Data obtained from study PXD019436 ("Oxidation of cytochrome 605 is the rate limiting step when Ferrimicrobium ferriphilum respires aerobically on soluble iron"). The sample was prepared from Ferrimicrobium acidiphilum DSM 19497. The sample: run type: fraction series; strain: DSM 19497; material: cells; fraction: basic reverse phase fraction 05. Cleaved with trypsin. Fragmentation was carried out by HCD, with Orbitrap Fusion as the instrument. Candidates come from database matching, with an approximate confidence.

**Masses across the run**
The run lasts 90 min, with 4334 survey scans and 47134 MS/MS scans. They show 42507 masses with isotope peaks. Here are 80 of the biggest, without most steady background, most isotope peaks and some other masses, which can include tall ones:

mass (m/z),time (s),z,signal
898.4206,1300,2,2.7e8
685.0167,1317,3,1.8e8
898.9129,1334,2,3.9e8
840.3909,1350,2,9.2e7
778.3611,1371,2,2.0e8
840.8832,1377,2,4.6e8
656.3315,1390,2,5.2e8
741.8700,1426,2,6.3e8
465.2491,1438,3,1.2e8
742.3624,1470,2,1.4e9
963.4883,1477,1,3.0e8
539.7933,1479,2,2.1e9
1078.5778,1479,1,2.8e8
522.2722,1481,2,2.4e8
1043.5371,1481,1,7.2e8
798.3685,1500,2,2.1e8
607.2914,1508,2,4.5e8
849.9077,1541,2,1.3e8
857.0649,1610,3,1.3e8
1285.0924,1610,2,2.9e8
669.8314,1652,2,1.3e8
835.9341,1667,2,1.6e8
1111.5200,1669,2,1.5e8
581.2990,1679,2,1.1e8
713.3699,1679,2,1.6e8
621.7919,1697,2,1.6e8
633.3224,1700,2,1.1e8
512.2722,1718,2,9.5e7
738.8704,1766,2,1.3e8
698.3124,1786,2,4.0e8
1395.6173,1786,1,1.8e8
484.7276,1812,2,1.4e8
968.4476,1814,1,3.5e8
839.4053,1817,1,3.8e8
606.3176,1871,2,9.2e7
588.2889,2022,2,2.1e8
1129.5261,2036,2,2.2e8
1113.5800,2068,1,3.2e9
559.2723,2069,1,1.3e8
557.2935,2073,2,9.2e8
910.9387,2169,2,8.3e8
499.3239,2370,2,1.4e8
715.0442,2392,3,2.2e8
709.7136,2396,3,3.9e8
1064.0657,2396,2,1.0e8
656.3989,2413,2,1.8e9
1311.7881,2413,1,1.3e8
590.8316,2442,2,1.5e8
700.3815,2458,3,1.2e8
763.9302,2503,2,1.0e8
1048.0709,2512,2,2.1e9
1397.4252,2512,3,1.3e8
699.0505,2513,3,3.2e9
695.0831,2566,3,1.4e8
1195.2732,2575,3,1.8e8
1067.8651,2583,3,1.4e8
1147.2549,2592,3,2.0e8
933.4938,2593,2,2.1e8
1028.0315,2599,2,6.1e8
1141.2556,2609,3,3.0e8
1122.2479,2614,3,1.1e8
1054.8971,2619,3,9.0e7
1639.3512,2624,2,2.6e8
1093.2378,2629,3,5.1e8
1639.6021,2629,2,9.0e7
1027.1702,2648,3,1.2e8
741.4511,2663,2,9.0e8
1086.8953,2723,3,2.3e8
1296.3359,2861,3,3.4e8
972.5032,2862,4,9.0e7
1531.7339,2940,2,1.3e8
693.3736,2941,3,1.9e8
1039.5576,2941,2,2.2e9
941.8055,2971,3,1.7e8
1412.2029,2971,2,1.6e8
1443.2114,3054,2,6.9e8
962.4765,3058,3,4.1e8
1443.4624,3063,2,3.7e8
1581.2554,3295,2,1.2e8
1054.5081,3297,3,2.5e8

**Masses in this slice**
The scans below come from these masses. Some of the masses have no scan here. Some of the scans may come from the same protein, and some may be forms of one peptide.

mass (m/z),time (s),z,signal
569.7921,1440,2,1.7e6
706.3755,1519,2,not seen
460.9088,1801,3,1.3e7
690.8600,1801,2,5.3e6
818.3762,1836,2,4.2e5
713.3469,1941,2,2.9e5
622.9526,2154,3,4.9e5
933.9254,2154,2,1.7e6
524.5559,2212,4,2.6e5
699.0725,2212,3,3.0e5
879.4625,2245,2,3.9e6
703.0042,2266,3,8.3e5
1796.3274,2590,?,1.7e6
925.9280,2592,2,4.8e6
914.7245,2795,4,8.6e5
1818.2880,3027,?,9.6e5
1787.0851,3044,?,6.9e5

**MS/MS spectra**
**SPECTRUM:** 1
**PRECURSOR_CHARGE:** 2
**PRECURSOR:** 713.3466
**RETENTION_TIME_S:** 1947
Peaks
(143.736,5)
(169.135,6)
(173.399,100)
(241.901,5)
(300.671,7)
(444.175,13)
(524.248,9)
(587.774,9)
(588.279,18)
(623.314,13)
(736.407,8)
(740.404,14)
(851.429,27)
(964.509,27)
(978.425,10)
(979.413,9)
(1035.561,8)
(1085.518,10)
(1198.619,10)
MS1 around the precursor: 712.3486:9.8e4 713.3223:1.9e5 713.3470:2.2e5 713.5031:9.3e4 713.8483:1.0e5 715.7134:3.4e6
Fragment annotation: 524.248 y4 | 623.314 y5 | 736.407 y6 | 851.429 y7 | 964.509 y8 | 1035.561 y9 | 444.175 b5-18
Proposed sequence: SDTSAIDIVYEGR
Confidence in the match: 99%
Protein: HTH-type transcriptional repressor PurR (purR, A0A0D8FW90)

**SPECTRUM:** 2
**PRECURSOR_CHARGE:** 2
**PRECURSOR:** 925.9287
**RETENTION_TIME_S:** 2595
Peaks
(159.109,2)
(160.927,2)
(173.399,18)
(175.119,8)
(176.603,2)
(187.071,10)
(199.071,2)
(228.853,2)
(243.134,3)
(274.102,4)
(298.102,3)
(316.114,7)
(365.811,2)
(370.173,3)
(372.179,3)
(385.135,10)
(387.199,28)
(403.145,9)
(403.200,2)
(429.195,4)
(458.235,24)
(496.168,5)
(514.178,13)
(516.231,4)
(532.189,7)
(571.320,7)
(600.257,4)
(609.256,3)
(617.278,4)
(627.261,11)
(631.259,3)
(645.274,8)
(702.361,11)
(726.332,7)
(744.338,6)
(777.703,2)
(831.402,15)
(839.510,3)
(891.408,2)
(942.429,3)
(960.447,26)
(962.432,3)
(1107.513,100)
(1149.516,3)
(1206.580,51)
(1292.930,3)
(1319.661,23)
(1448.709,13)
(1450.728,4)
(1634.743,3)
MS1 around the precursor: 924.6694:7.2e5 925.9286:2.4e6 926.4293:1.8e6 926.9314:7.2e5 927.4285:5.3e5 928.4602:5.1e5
Fragment annotation: 175.119 y1 | 387.199 y3 | 458.235 y4 | 571.320 y5 | 702.361 y6 | 831.402 y7 | 960.447 y8 | 1107.513 y9 | 1206.580 y10 | 1319.661 y11 | 1448.709 y12 | 274.102 b3 | 403.145 b4 | 532.189 b5 | 645.274 b6 | 744.338 b7 | 891.408 b8 | 370.173 y3-17 | 942.429 y8-18 | 199.071 b2-18 | 385.135 b4-18 | 514.178 b5-18 | 627.261 b6-18 | 726.332 b7-18 | 617.278 a6 | 187.071 int GE | 243.134 int EL | 298.102 int GEE-18 | 316.114 int GEE | 372.179 int EEL | 429.195 int GEEL
Proposed sequence: ESGEELVFEEMLAPDR
Confidence in the match: 99%
Protein: RNA-binding protein KhpB (khpB, A0A0D8FT43)

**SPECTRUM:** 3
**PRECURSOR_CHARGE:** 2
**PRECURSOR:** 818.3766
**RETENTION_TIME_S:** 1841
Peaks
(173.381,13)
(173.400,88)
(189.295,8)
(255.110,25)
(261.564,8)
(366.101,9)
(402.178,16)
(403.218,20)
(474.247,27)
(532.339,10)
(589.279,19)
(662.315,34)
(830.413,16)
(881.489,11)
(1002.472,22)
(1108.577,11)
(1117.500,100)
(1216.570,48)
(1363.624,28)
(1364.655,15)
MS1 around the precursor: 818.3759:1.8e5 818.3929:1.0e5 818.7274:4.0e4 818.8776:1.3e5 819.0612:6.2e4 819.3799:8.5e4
Fragment annotation: 403.218 y3 | 474.247 y4 | 589.279 y5 | 830.413 y7 | 1002.472 y9 | 1117.500 y10 | 1216.570 y11 | 1363.624 y12 | 255.110 b3-18 | 402.178 b4-18
Proposed sequence: NGTFVN(deam)GDQIDAPMR
Confidence in the match: 99%
Protein: FHA domain-containing protein FhaB (fhaB, A0A0D8FWB4)

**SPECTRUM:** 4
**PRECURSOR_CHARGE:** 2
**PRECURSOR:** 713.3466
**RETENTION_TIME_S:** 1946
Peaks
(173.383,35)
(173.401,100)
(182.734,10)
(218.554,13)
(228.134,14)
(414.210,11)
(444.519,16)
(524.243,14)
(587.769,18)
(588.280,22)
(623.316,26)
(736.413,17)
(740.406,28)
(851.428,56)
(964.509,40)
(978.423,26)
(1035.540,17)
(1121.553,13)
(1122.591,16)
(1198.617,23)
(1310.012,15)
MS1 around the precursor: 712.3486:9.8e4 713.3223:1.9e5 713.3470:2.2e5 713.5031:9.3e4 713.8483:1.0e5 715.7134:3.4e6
Same precursor as scan 1 and at about the same time. Recurring here: scan 1's y4, y5, y6, y7, y8 and y9.
Fragment annotation: 524.243 y4 | 623.316 y5 | 736.413 y6 | 851.428 y7 | 964.509 y8 | 1035.540 y9 | 1122.591 y10
Proposed sequence: SDTSAIDIVYEGR
Confidence in the match: 99%
Protein: HTH-type transcriptional repressor PurR (purR, A0A0D8FW90)

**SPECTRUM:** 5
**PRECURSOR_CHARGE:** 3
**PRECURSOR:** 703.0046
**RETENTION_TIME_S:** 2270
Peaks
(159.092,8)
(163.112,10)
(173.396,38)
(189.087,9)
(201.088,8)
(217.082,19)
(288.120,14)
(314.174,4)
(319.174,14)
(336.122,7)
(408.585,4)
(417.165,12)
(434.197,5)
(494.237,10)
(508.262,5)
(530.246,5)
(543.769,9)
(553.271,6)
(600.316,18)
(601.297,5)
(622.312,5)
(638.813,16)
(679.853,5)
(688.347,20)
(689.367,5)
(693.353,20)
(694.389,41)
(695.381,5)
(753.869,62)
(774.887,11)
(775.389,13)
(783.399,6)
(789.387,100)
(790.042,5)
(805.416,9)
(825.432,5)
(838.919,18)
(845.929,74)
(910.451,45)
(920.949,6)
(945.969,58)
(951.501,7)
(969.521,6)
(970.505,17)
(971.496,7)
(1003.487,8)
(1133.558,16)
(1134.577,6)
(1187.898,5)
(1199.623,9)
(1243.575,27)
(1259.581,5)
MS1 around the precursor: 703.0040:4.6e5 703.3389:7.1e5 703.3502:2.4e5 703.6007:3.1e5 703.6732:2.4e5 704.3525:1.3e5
Fragment annotation: 319.174 y3 | 434.197 y4 | 689.367 y6 | 638.813 y11^2 | 688.347 y12^2 | 753.869 y13^2 | 789.387 y14^2 | 845.929 y15^2 | 910.451 y16^2 | 945.969 y17^2 | 1003.487 y18^2 | 217.082 b2 | 288.120 b3 | 417.165 b4 | 530.246 b5 | 1259.581 y11-17 | 189.087 a2 | 201.088 int AE | 314.174 int AEL
Proposed sequence: TDAELAMVTEELDRVN(deam)GSR
Confidence in the match: 98%
Protein: Chromosome partition protein Smc (smc1, A0A0D8FW87)

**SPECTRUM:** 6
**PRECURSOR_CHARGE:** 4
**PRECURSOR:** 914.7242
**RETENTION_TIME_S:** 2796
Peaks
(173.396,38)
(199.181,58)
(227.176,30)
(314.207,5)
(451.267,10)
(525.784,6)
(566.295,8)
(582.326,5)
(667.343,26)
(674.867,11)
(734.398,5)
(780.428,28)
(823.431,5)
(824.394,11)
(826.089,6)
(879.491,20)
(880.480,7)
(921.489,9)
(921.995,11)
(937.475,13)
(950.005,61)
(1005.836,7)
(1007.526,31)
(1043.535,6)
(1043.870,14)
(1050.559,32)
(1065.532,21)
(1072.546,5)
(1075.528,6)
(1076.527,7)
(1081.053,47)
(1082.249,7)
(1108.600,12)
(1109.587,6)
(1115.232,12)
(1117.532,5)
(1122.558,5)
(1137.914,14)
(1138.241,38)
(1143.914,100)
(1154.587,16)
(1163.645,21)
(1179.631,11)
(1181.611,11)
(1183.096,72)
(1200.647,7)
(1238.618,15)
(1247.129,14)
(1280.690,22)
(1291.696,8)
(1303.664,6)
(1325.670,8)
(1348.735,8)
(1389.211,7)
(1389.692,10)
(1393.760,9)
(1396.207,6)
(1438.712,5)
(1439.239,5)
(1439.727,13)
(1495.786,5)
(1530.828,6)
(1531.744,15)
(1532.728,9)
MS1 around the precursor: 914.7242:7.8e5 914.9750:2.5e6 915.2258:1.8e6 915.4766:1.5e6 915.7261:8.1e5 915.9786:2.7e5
Fragment annotation: 451.267 y3 | 566.295 y4 | 667.343 y5 | 780.428 y6 | 879.491 y7 | 1108.600 y9 | 1179.631 y10 | 1280.690 y11 | 1393.760 y12 | 1530.828 y13 | 823.431 y14^2 | 921.489 y16^2 | 950.005 y17^2 | 1007.526 y18^2 | 1081.053 y19^2 | 1154.587 y20^2 | 1183.096 y21^2 | 1247.129 y22^2 | 1303.664 y23^2 | 1396.207 y25^2 | 1439.727 y26^2 | 1005.836 y27^3 | 1043.535 y28^3 | 1143.914 y31^3 | 1181.611 y32^3 | 227.176 b2 | 314.207 b3 | 1050.559 b10 | 525.784 b10^2 | 1163.645 b11 | 582.326 b11^2 | 1291.696 b12 | 1348.735 b13 | 674.867 b13^2 | 1495.786 b14 | 1389.211 b26^2 | 1072.546 y19-17^2 | 1238.618 y22-17^2 | 199.181 a2 | 921.995 y16^2 13C | 1043.870 y28^3 13C
Proposed sequence: IISVDLHSGQIQGFFDGPVDHLTATQVLTDYLR
Confidence in the match: 99%
Protein: Ribose-phosphate pyrophosphokinase (prs, A0A0D8FVT9)

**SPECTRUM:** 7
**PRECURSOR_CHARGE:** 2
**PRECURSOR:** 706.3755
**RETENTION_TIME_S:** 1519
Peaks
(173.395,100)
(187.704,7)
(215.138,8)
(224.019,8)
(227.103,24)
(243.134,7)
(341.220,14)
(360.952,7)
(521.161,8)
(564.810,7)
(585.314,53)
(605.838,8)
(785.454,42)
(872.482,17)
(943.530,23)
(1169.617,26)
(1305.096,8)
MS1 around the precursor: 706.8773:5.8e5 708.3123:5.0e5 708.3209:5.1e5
Fragment annotation: 785.454 y8 | 872.482 y9 | 943.530 y10 | 1169.617 y12 | 585.314 y12^2 | 243.134 b2 | 215.138 a2 | 227.103 int EP
Proposed sequence: IEPEASPVLSGGQK
Confidence in the match: 90%
Protein: Cysteine synthase (cysK1, A0A0D8FRU4)

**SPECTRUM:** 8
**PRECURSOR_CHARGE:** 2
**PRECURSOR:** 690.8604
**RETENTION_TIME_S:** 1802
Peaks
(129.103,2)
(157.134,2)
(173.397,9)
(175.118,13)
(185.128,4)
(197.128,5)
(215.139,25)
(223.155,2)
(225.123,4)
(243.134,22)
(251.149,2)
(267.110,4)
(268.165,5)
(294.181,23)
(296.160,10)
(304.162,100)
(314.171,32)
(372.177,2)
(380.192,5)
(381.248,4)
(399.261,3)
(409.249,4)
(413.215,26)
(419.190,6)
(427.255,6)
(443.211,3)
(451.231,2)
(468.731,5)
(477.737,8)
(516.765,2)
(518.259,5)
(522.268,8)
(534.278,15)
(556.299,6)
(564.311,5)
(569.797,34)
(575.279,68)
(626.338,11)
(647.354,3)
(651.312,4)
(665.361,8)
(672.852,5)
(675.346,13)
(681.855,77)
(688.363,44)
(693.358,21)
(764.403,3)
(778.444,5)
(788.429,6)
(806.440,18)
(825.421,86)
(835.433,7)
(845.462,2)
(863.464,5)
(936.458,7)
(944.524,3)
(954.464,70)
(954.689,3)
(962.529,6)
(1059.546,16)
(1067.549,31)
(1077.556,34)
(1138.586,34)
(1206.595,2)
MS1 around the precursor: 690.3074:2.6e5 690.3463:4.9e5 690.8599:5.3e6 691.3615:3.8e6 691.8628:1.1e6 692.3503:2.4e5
Fragment annotation: 175.118 y1 | 304.162 y2 | 419.190 y3 | 518.259 y4 | 575.279 y5 | 688.363 y6 | 825.421 y7 | 413.215 y7^2 | 954.464 y8 | 477.737 y8^2 | 1067.549 y9 | 534.278 y9^2 | 1138.586 y10 | 569.797 y10^2 | 626.338 y11^2 | 243.134 b2 | 314.171 b3 | 427.255 b4 | 556.299 b5 | 693.358 b6 | 806.440 b7 | 863.464 b8 | 962.529 b9 | 1077.556 b10 | 1206.595 b11 | 936.458 y8-18 | 468.731 y8-18^2 | 225.123 b2-18 | 296.160 b3-18 | 409.249 b4-18 | 675.346 b6-18 | 788.429 b7-18 | 944.524 b9-18 | 1059.546 b10-18 | 215.139 a2 | 399.261 a4 | 665.361 a6 | 778.444 a7 | 681.855 precursor-18^2 | 157.134 int LA-28 | 185.128 int LA | 223.155 int HL-28 | 251.149 int HL | 267.110 int EH | 380.192 int LEH | 451.231 int ALEH
Proposed sequence: ELALEHLGVDER
Confidence in the match: 99%
Protein: RNA-binding protein KhpB (khpB, A0A0D8FT43)

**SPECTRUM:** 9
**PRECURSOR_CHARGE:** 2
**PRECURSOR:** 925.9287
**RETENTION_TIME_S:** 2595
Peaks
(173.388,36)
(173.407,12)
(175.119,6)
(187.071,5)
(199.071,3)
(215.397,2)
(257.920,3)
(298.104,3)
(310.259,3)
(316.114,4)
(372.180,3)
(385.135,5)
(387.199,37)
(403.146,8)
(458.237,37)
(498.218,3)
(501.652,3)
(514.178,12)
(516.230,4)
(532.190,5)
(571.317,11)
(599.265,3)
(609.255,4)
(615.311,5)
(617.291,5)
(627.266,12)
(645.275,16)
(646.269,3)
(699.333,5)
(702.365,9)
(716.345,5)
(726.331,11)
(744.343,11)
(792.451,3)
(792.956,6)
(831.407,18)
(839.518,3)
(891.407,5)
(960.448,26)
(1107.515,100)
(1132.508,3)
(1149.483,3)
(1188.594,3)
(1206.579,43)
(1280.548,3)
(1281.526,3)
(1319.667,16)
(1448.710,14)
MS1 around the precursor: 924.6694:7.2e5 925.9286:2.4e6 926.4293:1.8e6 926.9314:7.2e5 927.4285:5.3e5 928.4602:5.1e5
The same precursor as scan 2 and at about the same time. The peaks in common include that scan's y5, y6, y7, y8, y9, y10, y11 and y12.
Fragment annotation: 175.119 y1 | 387.199 y3 | 458.237 y4 | 571.317 y5 | 702.365 y6 | 831.407 y7 | 960.448 y8 | 1107.515 y9 | 1206.579 y10 | 1319.667 y11 | 1448.710 y12 | 403.146 b4 | 532.190 b5 | 645.275 b6 | 744.343 b7 | 891.407 b8 | 1149.483 b10 | 1280.548 b11 | 716.345 y12-17^2 | 199.071 b2-18 | 385.135 b4-18 | 514.178 b5-18 | 627.266 b6-18 | 726.331 b7-18 | 187.071 int GE | 298.104 int GEE-18 | 316.114 int GEE | 372.180 int EEL
Proposed sequence: ESGEELVFEEMLAPDR
Confidence in the match: 99%
Protein: RNA-binding protein KhpB (khpB, A0A0D8FT43)

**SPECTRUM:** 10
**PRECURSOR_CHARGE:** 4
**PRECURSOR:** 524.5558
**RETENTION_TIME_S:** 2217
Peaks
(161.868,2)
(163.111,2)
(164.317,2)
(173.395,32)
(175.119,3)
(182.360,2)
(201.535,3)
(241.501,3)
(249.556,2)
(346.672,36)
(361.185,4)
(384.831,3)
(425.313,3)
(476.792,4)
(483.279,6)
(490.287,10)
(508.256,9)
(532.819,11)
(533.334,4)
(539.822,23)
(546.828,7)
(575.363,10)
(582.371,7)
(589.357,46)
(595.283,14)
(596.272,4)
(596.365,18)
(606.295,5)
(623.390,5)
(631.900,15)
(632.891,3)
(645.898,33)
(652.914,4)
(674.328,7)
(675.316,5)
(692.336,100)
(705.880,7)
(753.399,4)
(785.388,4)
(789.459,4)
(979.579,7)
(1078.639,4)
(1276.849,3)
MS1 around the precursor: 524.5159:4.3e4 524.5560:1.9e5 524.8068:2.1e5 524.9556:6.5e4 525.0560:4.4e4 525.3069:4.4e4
Fragment annotation: 175.119 y1 | 361.185 y3 | 508.256 y4 | 595.283 y5 | 692.336 y6 | 346.672 y6^2 | 753.399 b7 | 490.287 b9^2 | 1078.639 b10 | 539.822 b10^2 | 589.357 b11^2 | 645.898 b12^2 | 674.328 y6-18 | 675.316 y6-17 | 425.313 int LIVV
Proposed sequence: RPENAGKLIVVIIPSFGER
Confidence in the match: 99%
Protein: Cysteine synthase (cysK1, A0A0D8FRU4)

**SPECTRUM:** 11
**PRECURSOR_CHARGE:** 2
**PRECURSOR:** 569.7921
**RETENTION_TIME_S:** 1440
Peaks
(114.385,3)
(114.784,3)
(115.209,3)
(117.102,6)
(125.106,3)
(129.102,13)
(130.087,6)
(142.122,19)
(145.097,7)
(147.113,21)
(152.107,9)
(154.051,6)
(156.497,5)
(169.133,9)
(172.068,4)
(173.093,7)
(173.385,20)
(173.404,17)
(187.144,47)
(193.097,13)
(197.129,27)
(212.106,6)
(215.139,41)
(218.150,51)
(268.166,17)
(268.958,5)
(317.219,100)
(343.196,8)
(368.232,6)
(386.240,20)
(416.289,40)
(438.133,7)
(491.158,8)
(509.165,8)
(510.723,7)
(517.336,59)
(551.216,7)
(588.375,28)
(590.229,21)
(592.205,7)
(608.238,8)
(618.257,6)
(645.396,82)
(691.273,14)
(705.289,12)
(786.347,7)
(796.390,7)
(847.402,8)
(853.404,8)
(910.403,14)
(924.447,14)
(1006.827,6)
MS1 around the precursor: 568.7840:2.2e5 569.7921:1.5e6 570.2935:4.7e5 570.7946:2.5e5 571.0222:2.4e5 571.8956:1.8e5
Fragment annotation: 147.113 y1 | 218.150 y2 | 317.219 y3 | 416.289 y4 | 517.336 y5 | 588.375 y6 | 645.396 y7 | 796.390 y8 | 853.404 y9 | 924.447 y10 | 215.139 b2 | 343.196 b4 | 551.216 b6 | 129.102 y1-18 | 130.087 y1-17 | 197.129 b2-18 | 268.166 b3-18 | 705.289 b8-18 | 187.144 a2 | 145.097 int TA-28 | 173.093 int TA
Proposed sequence: LTAGC(triox)GATVVAK
Confidence in the match: 90%
Protein: Cysteine synthase (cysK1, A0A0D8FRU4)

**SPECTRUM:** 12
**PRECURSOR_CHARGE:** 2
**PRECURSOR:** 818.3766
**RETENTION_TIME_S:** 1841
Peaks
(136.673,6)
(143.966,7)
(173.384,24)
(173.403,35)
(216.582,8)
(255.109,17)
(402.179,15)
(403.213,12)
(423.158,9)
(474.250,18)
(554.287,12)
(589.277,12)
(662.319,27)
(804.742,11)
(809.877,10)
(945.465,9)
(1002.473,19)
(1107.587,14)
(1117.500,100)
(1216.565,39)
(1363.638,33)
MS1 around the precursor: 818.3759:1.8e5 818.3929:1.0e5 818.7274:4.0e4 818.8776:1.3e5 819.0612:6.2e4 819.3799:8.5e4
The same precursor as scan 3 and at about the same time. Recurring here: scan 3's y3, y4, y5, y9, y10, y11 and y12.
Fragment annotation: 403.213 y3 | 474.250 y4 | 589.277 y5 | 1002.473 y9 | 1117.500 y10 | 1216.565 y11 | 1363.638 y12 | 255.109 b3-18 | 402.179 b4-18
Proposed sequence: NGTFVN(deam)GDQIDAPMR
Confidence in the match: 99%
Protein: FHA domain-containing protein FhaB (fhaB, A0A0D8FWB4)

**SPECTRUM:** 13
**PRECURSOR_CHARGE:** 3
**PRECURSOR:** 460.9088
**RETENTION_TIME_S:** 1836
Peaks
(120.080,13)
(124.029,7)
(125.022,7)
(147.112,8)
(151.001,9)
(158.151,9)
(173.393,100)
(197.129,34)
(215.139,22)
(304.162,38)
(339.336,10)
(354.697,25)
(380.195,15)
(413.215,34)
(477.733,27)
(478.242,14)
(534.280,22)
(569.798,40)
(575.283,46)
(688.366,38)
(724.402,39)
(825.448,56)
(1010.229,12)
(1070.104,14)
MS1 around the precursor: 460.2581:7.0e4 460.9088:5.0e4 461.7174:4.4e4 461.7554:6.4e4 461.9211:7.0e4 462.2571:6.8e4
Same neutral mass as scan 8, at another charge. Recurring here: scan 8's y2, y5, y6, y7^2, y8^2, y9^2 and y10^2.
Fragment annotation: 304.162 y2 | 575.283 y5 | 688.366 y6 | 413.215 y7^2 | 477.733 y8^2 | 534.280 y9^2 | 569.798 y10^2 | 215.139 a2 | 380.195 int LEH
Proposed sequence: ELALEHLGVDER
Confidence in the match: 99%
Protein: RNA-binding protein KhpB (khpB, A0A0D8FT43)

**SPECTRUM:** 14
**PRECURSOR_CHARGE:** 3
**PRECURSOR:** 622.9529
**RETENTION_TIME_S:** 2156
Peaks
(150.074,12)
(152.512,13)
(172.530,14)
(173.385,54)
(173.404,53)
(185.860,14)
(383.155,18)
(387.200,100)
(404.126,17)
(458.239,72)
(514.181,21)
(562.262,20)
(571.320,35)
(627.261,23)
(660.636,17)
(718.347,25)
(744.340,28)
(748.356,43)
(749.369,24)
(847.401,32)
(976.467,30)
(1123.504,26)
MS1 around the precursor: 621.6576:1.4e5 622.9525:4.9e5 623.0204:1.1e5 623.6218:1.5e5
Relative to scan 2, the neutral mass is about 15.99 Da heavier. The peaks in common include scan 2's b7, y3, y4 and y5. Shifted by that mass: scan 2's y6 to 718.347, y7 to 847.401, y9 to 1123.504.
Fragment annotation: 387.200 y3 | 458.239 y4 | 571.320 y5 | 718.347 y6 | 847.401 y7 | 1123.504 y9 | 562.262 y9^2 | 744.340 b7 | 514.181 b5-18 | 627.261 b6-18
Proposed sequence: ESGEELVFEEM(ox)LAPDR
Confidence in the match: 90%
Protein: RNA-binding protein KhpB (khpB, A0A0D8FT43)

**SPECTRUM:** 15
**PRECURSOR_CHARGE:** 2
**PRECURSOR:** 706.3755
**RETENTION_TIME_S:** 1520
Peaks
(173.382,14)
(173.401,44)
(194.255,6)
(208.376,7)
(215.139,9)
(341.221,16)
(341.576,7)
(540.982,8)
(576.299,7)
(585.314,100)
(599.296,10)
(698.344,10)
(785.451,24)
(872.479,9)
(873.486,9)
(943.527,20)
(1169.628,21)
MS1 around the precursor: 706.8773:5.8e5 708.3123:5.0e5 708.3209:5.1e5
The same precursor as scan 7 and at about the same time. Recurring here: scan 7's y8, y9, y10, y12 and y12^2.
Fragment annotation: 785.451 y8 | 872.479 y9 | 943.527 y10 | 1169.628 y12 | 585.314 y12^2 | 576.299 y12-18^2 | 215.139 a2 | 873.486 y9 13C
Proposed sequence: IEPEASPVLSGGQK
Confidence in the match: 90%
Protein: Cysteine synthase (cysK1, A0A0D8FRU4)

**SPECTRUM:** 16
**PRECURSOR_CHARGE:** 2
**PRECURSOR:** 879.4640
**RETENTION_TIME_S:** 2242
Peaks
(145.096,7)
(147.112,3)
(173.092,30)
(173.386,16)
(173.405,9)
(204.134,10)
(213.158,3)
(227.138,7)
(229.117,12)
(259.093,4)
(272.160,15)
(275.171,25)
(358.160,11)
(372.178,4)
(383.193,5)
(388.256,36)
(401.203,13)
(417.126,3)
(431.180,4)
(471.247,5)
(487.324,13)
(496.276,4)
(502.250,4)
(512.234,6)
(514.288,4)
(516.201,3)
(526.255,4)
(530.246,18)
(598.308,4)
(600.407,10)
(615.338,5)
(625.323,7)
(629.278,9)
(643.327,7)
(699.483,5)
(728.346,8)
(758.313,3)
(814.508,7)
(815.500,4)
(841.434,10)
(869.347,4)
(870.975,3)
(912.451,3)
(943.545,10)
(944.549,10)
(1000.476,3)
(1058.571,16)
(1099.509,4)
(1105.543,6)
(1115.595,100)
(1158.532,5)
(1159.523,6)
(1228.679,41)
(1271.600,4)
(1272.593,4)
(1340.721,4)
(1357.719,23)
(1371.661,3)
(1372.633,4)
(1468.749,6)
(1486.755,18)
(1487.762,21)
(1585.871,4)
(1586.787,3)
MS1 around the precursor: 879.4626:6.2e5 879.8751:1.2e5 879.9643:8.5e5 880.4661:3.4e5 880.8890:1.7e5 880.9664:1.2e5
Fragment annotation: 147.112 y1 | 204.134 y2 | 275.171 y3 | 388.256 y4 | 487.324 y5 | 600.407 y6 | 699.483 y7 | 814.508 y8 | 943.545 y9 | 1058.571 y10 | 1115.595 y11 | 1228.679 y12 | 1357.719 y13 | 1486.755 y14 | 173.092 b2 | 272.160 b3 | 401.203 b4 | 530.246 b5 | 643.327 b6 | 1271.600 b12 | 1468.749 y14-18 | 383.193 b4-18 | 512.234 b5-18 | 625.323 b6-18 | 145.096 a2 | 502.250 a5 | 615.338 a6 | 213.158 int VL | 229.117 int VE | 259.093 int EE | 358.160 int VEE | 372.178 int EEL | 417.126 int GDED | 471.247 int VEEL | 944.549 y9 13C | 1272.593 b12 13C | 1487.762 y14 13C
Proposed sequence: TAVEELGDEDVLVIAGK
Confidence in the match: 99%
Protein: UDP-N-acetylmuramoyl-L-alanyl-D-glutamate--2,6-diaminopimelate ligase (murE2, A0A0D8FTN9)

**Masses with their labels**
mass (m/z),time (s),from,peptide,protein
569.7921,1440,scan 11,LTAGC(triox)GATVVAK,cysK1
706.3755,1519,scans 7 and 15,IEPEASPVLSGGQK,cysK1
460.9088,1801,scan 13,ELALEHLGVDER,khpB
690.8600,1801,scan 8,ELALEHLGVDER,khpB
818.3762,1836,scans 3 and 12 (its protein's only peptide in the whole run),NGTFVN(deam)GDQIDAPMR,fhaB (rests on one peptide)
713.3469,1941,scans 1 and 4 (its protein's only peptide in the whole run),SDTSAIDIVYEGR,purR (rests on one peptide)
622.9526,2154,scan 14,ESGEELVFEEM(ox)LAPDR,khpB
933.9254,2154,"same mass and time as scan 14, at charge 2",ESGEELVFEEM(ox)LAPDR,khpB
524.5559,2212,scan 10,RPENAGKLIVVIIPSFGER,cysK1
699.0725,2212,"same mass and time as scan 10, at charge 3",RPENAGKLIVVIIPSFGER,cysK1
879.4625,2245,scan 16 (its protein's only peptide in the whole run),TAVEELGDEDVLVIAGK,murE2 (rests on one peptide)
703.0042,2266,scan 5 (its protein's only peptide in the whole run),TDAELAMVTEELDRVN(deam)GSR,smc1 (rests on one peptide)
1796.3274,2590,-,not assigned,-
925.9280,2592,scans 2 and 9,ESGEELVFEEMLAPDR,khpB
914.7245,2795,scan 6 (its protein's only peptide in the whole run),IISVDLHSGQIQGFFDGPVDHLTATQVLTDYLR,prs (rests on one peptide)
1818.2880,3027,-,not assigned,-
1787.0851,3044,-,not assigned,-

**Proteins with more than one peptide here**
- Scans 2, 8, 9, 13 and 14: 2 peptides of RNA-binding protein KhpB (khpB, A0A0D8FT43). These scans cover residues 16-27 and 231-246 of its 295 residues.
- Scans 7, 10, 11 and 15: 3 peptides of Cysteine synthase (cysK1, A0A0D8FRU4). These scans cover residues 22-33, 202-215 and 280-298 of its 310 residues.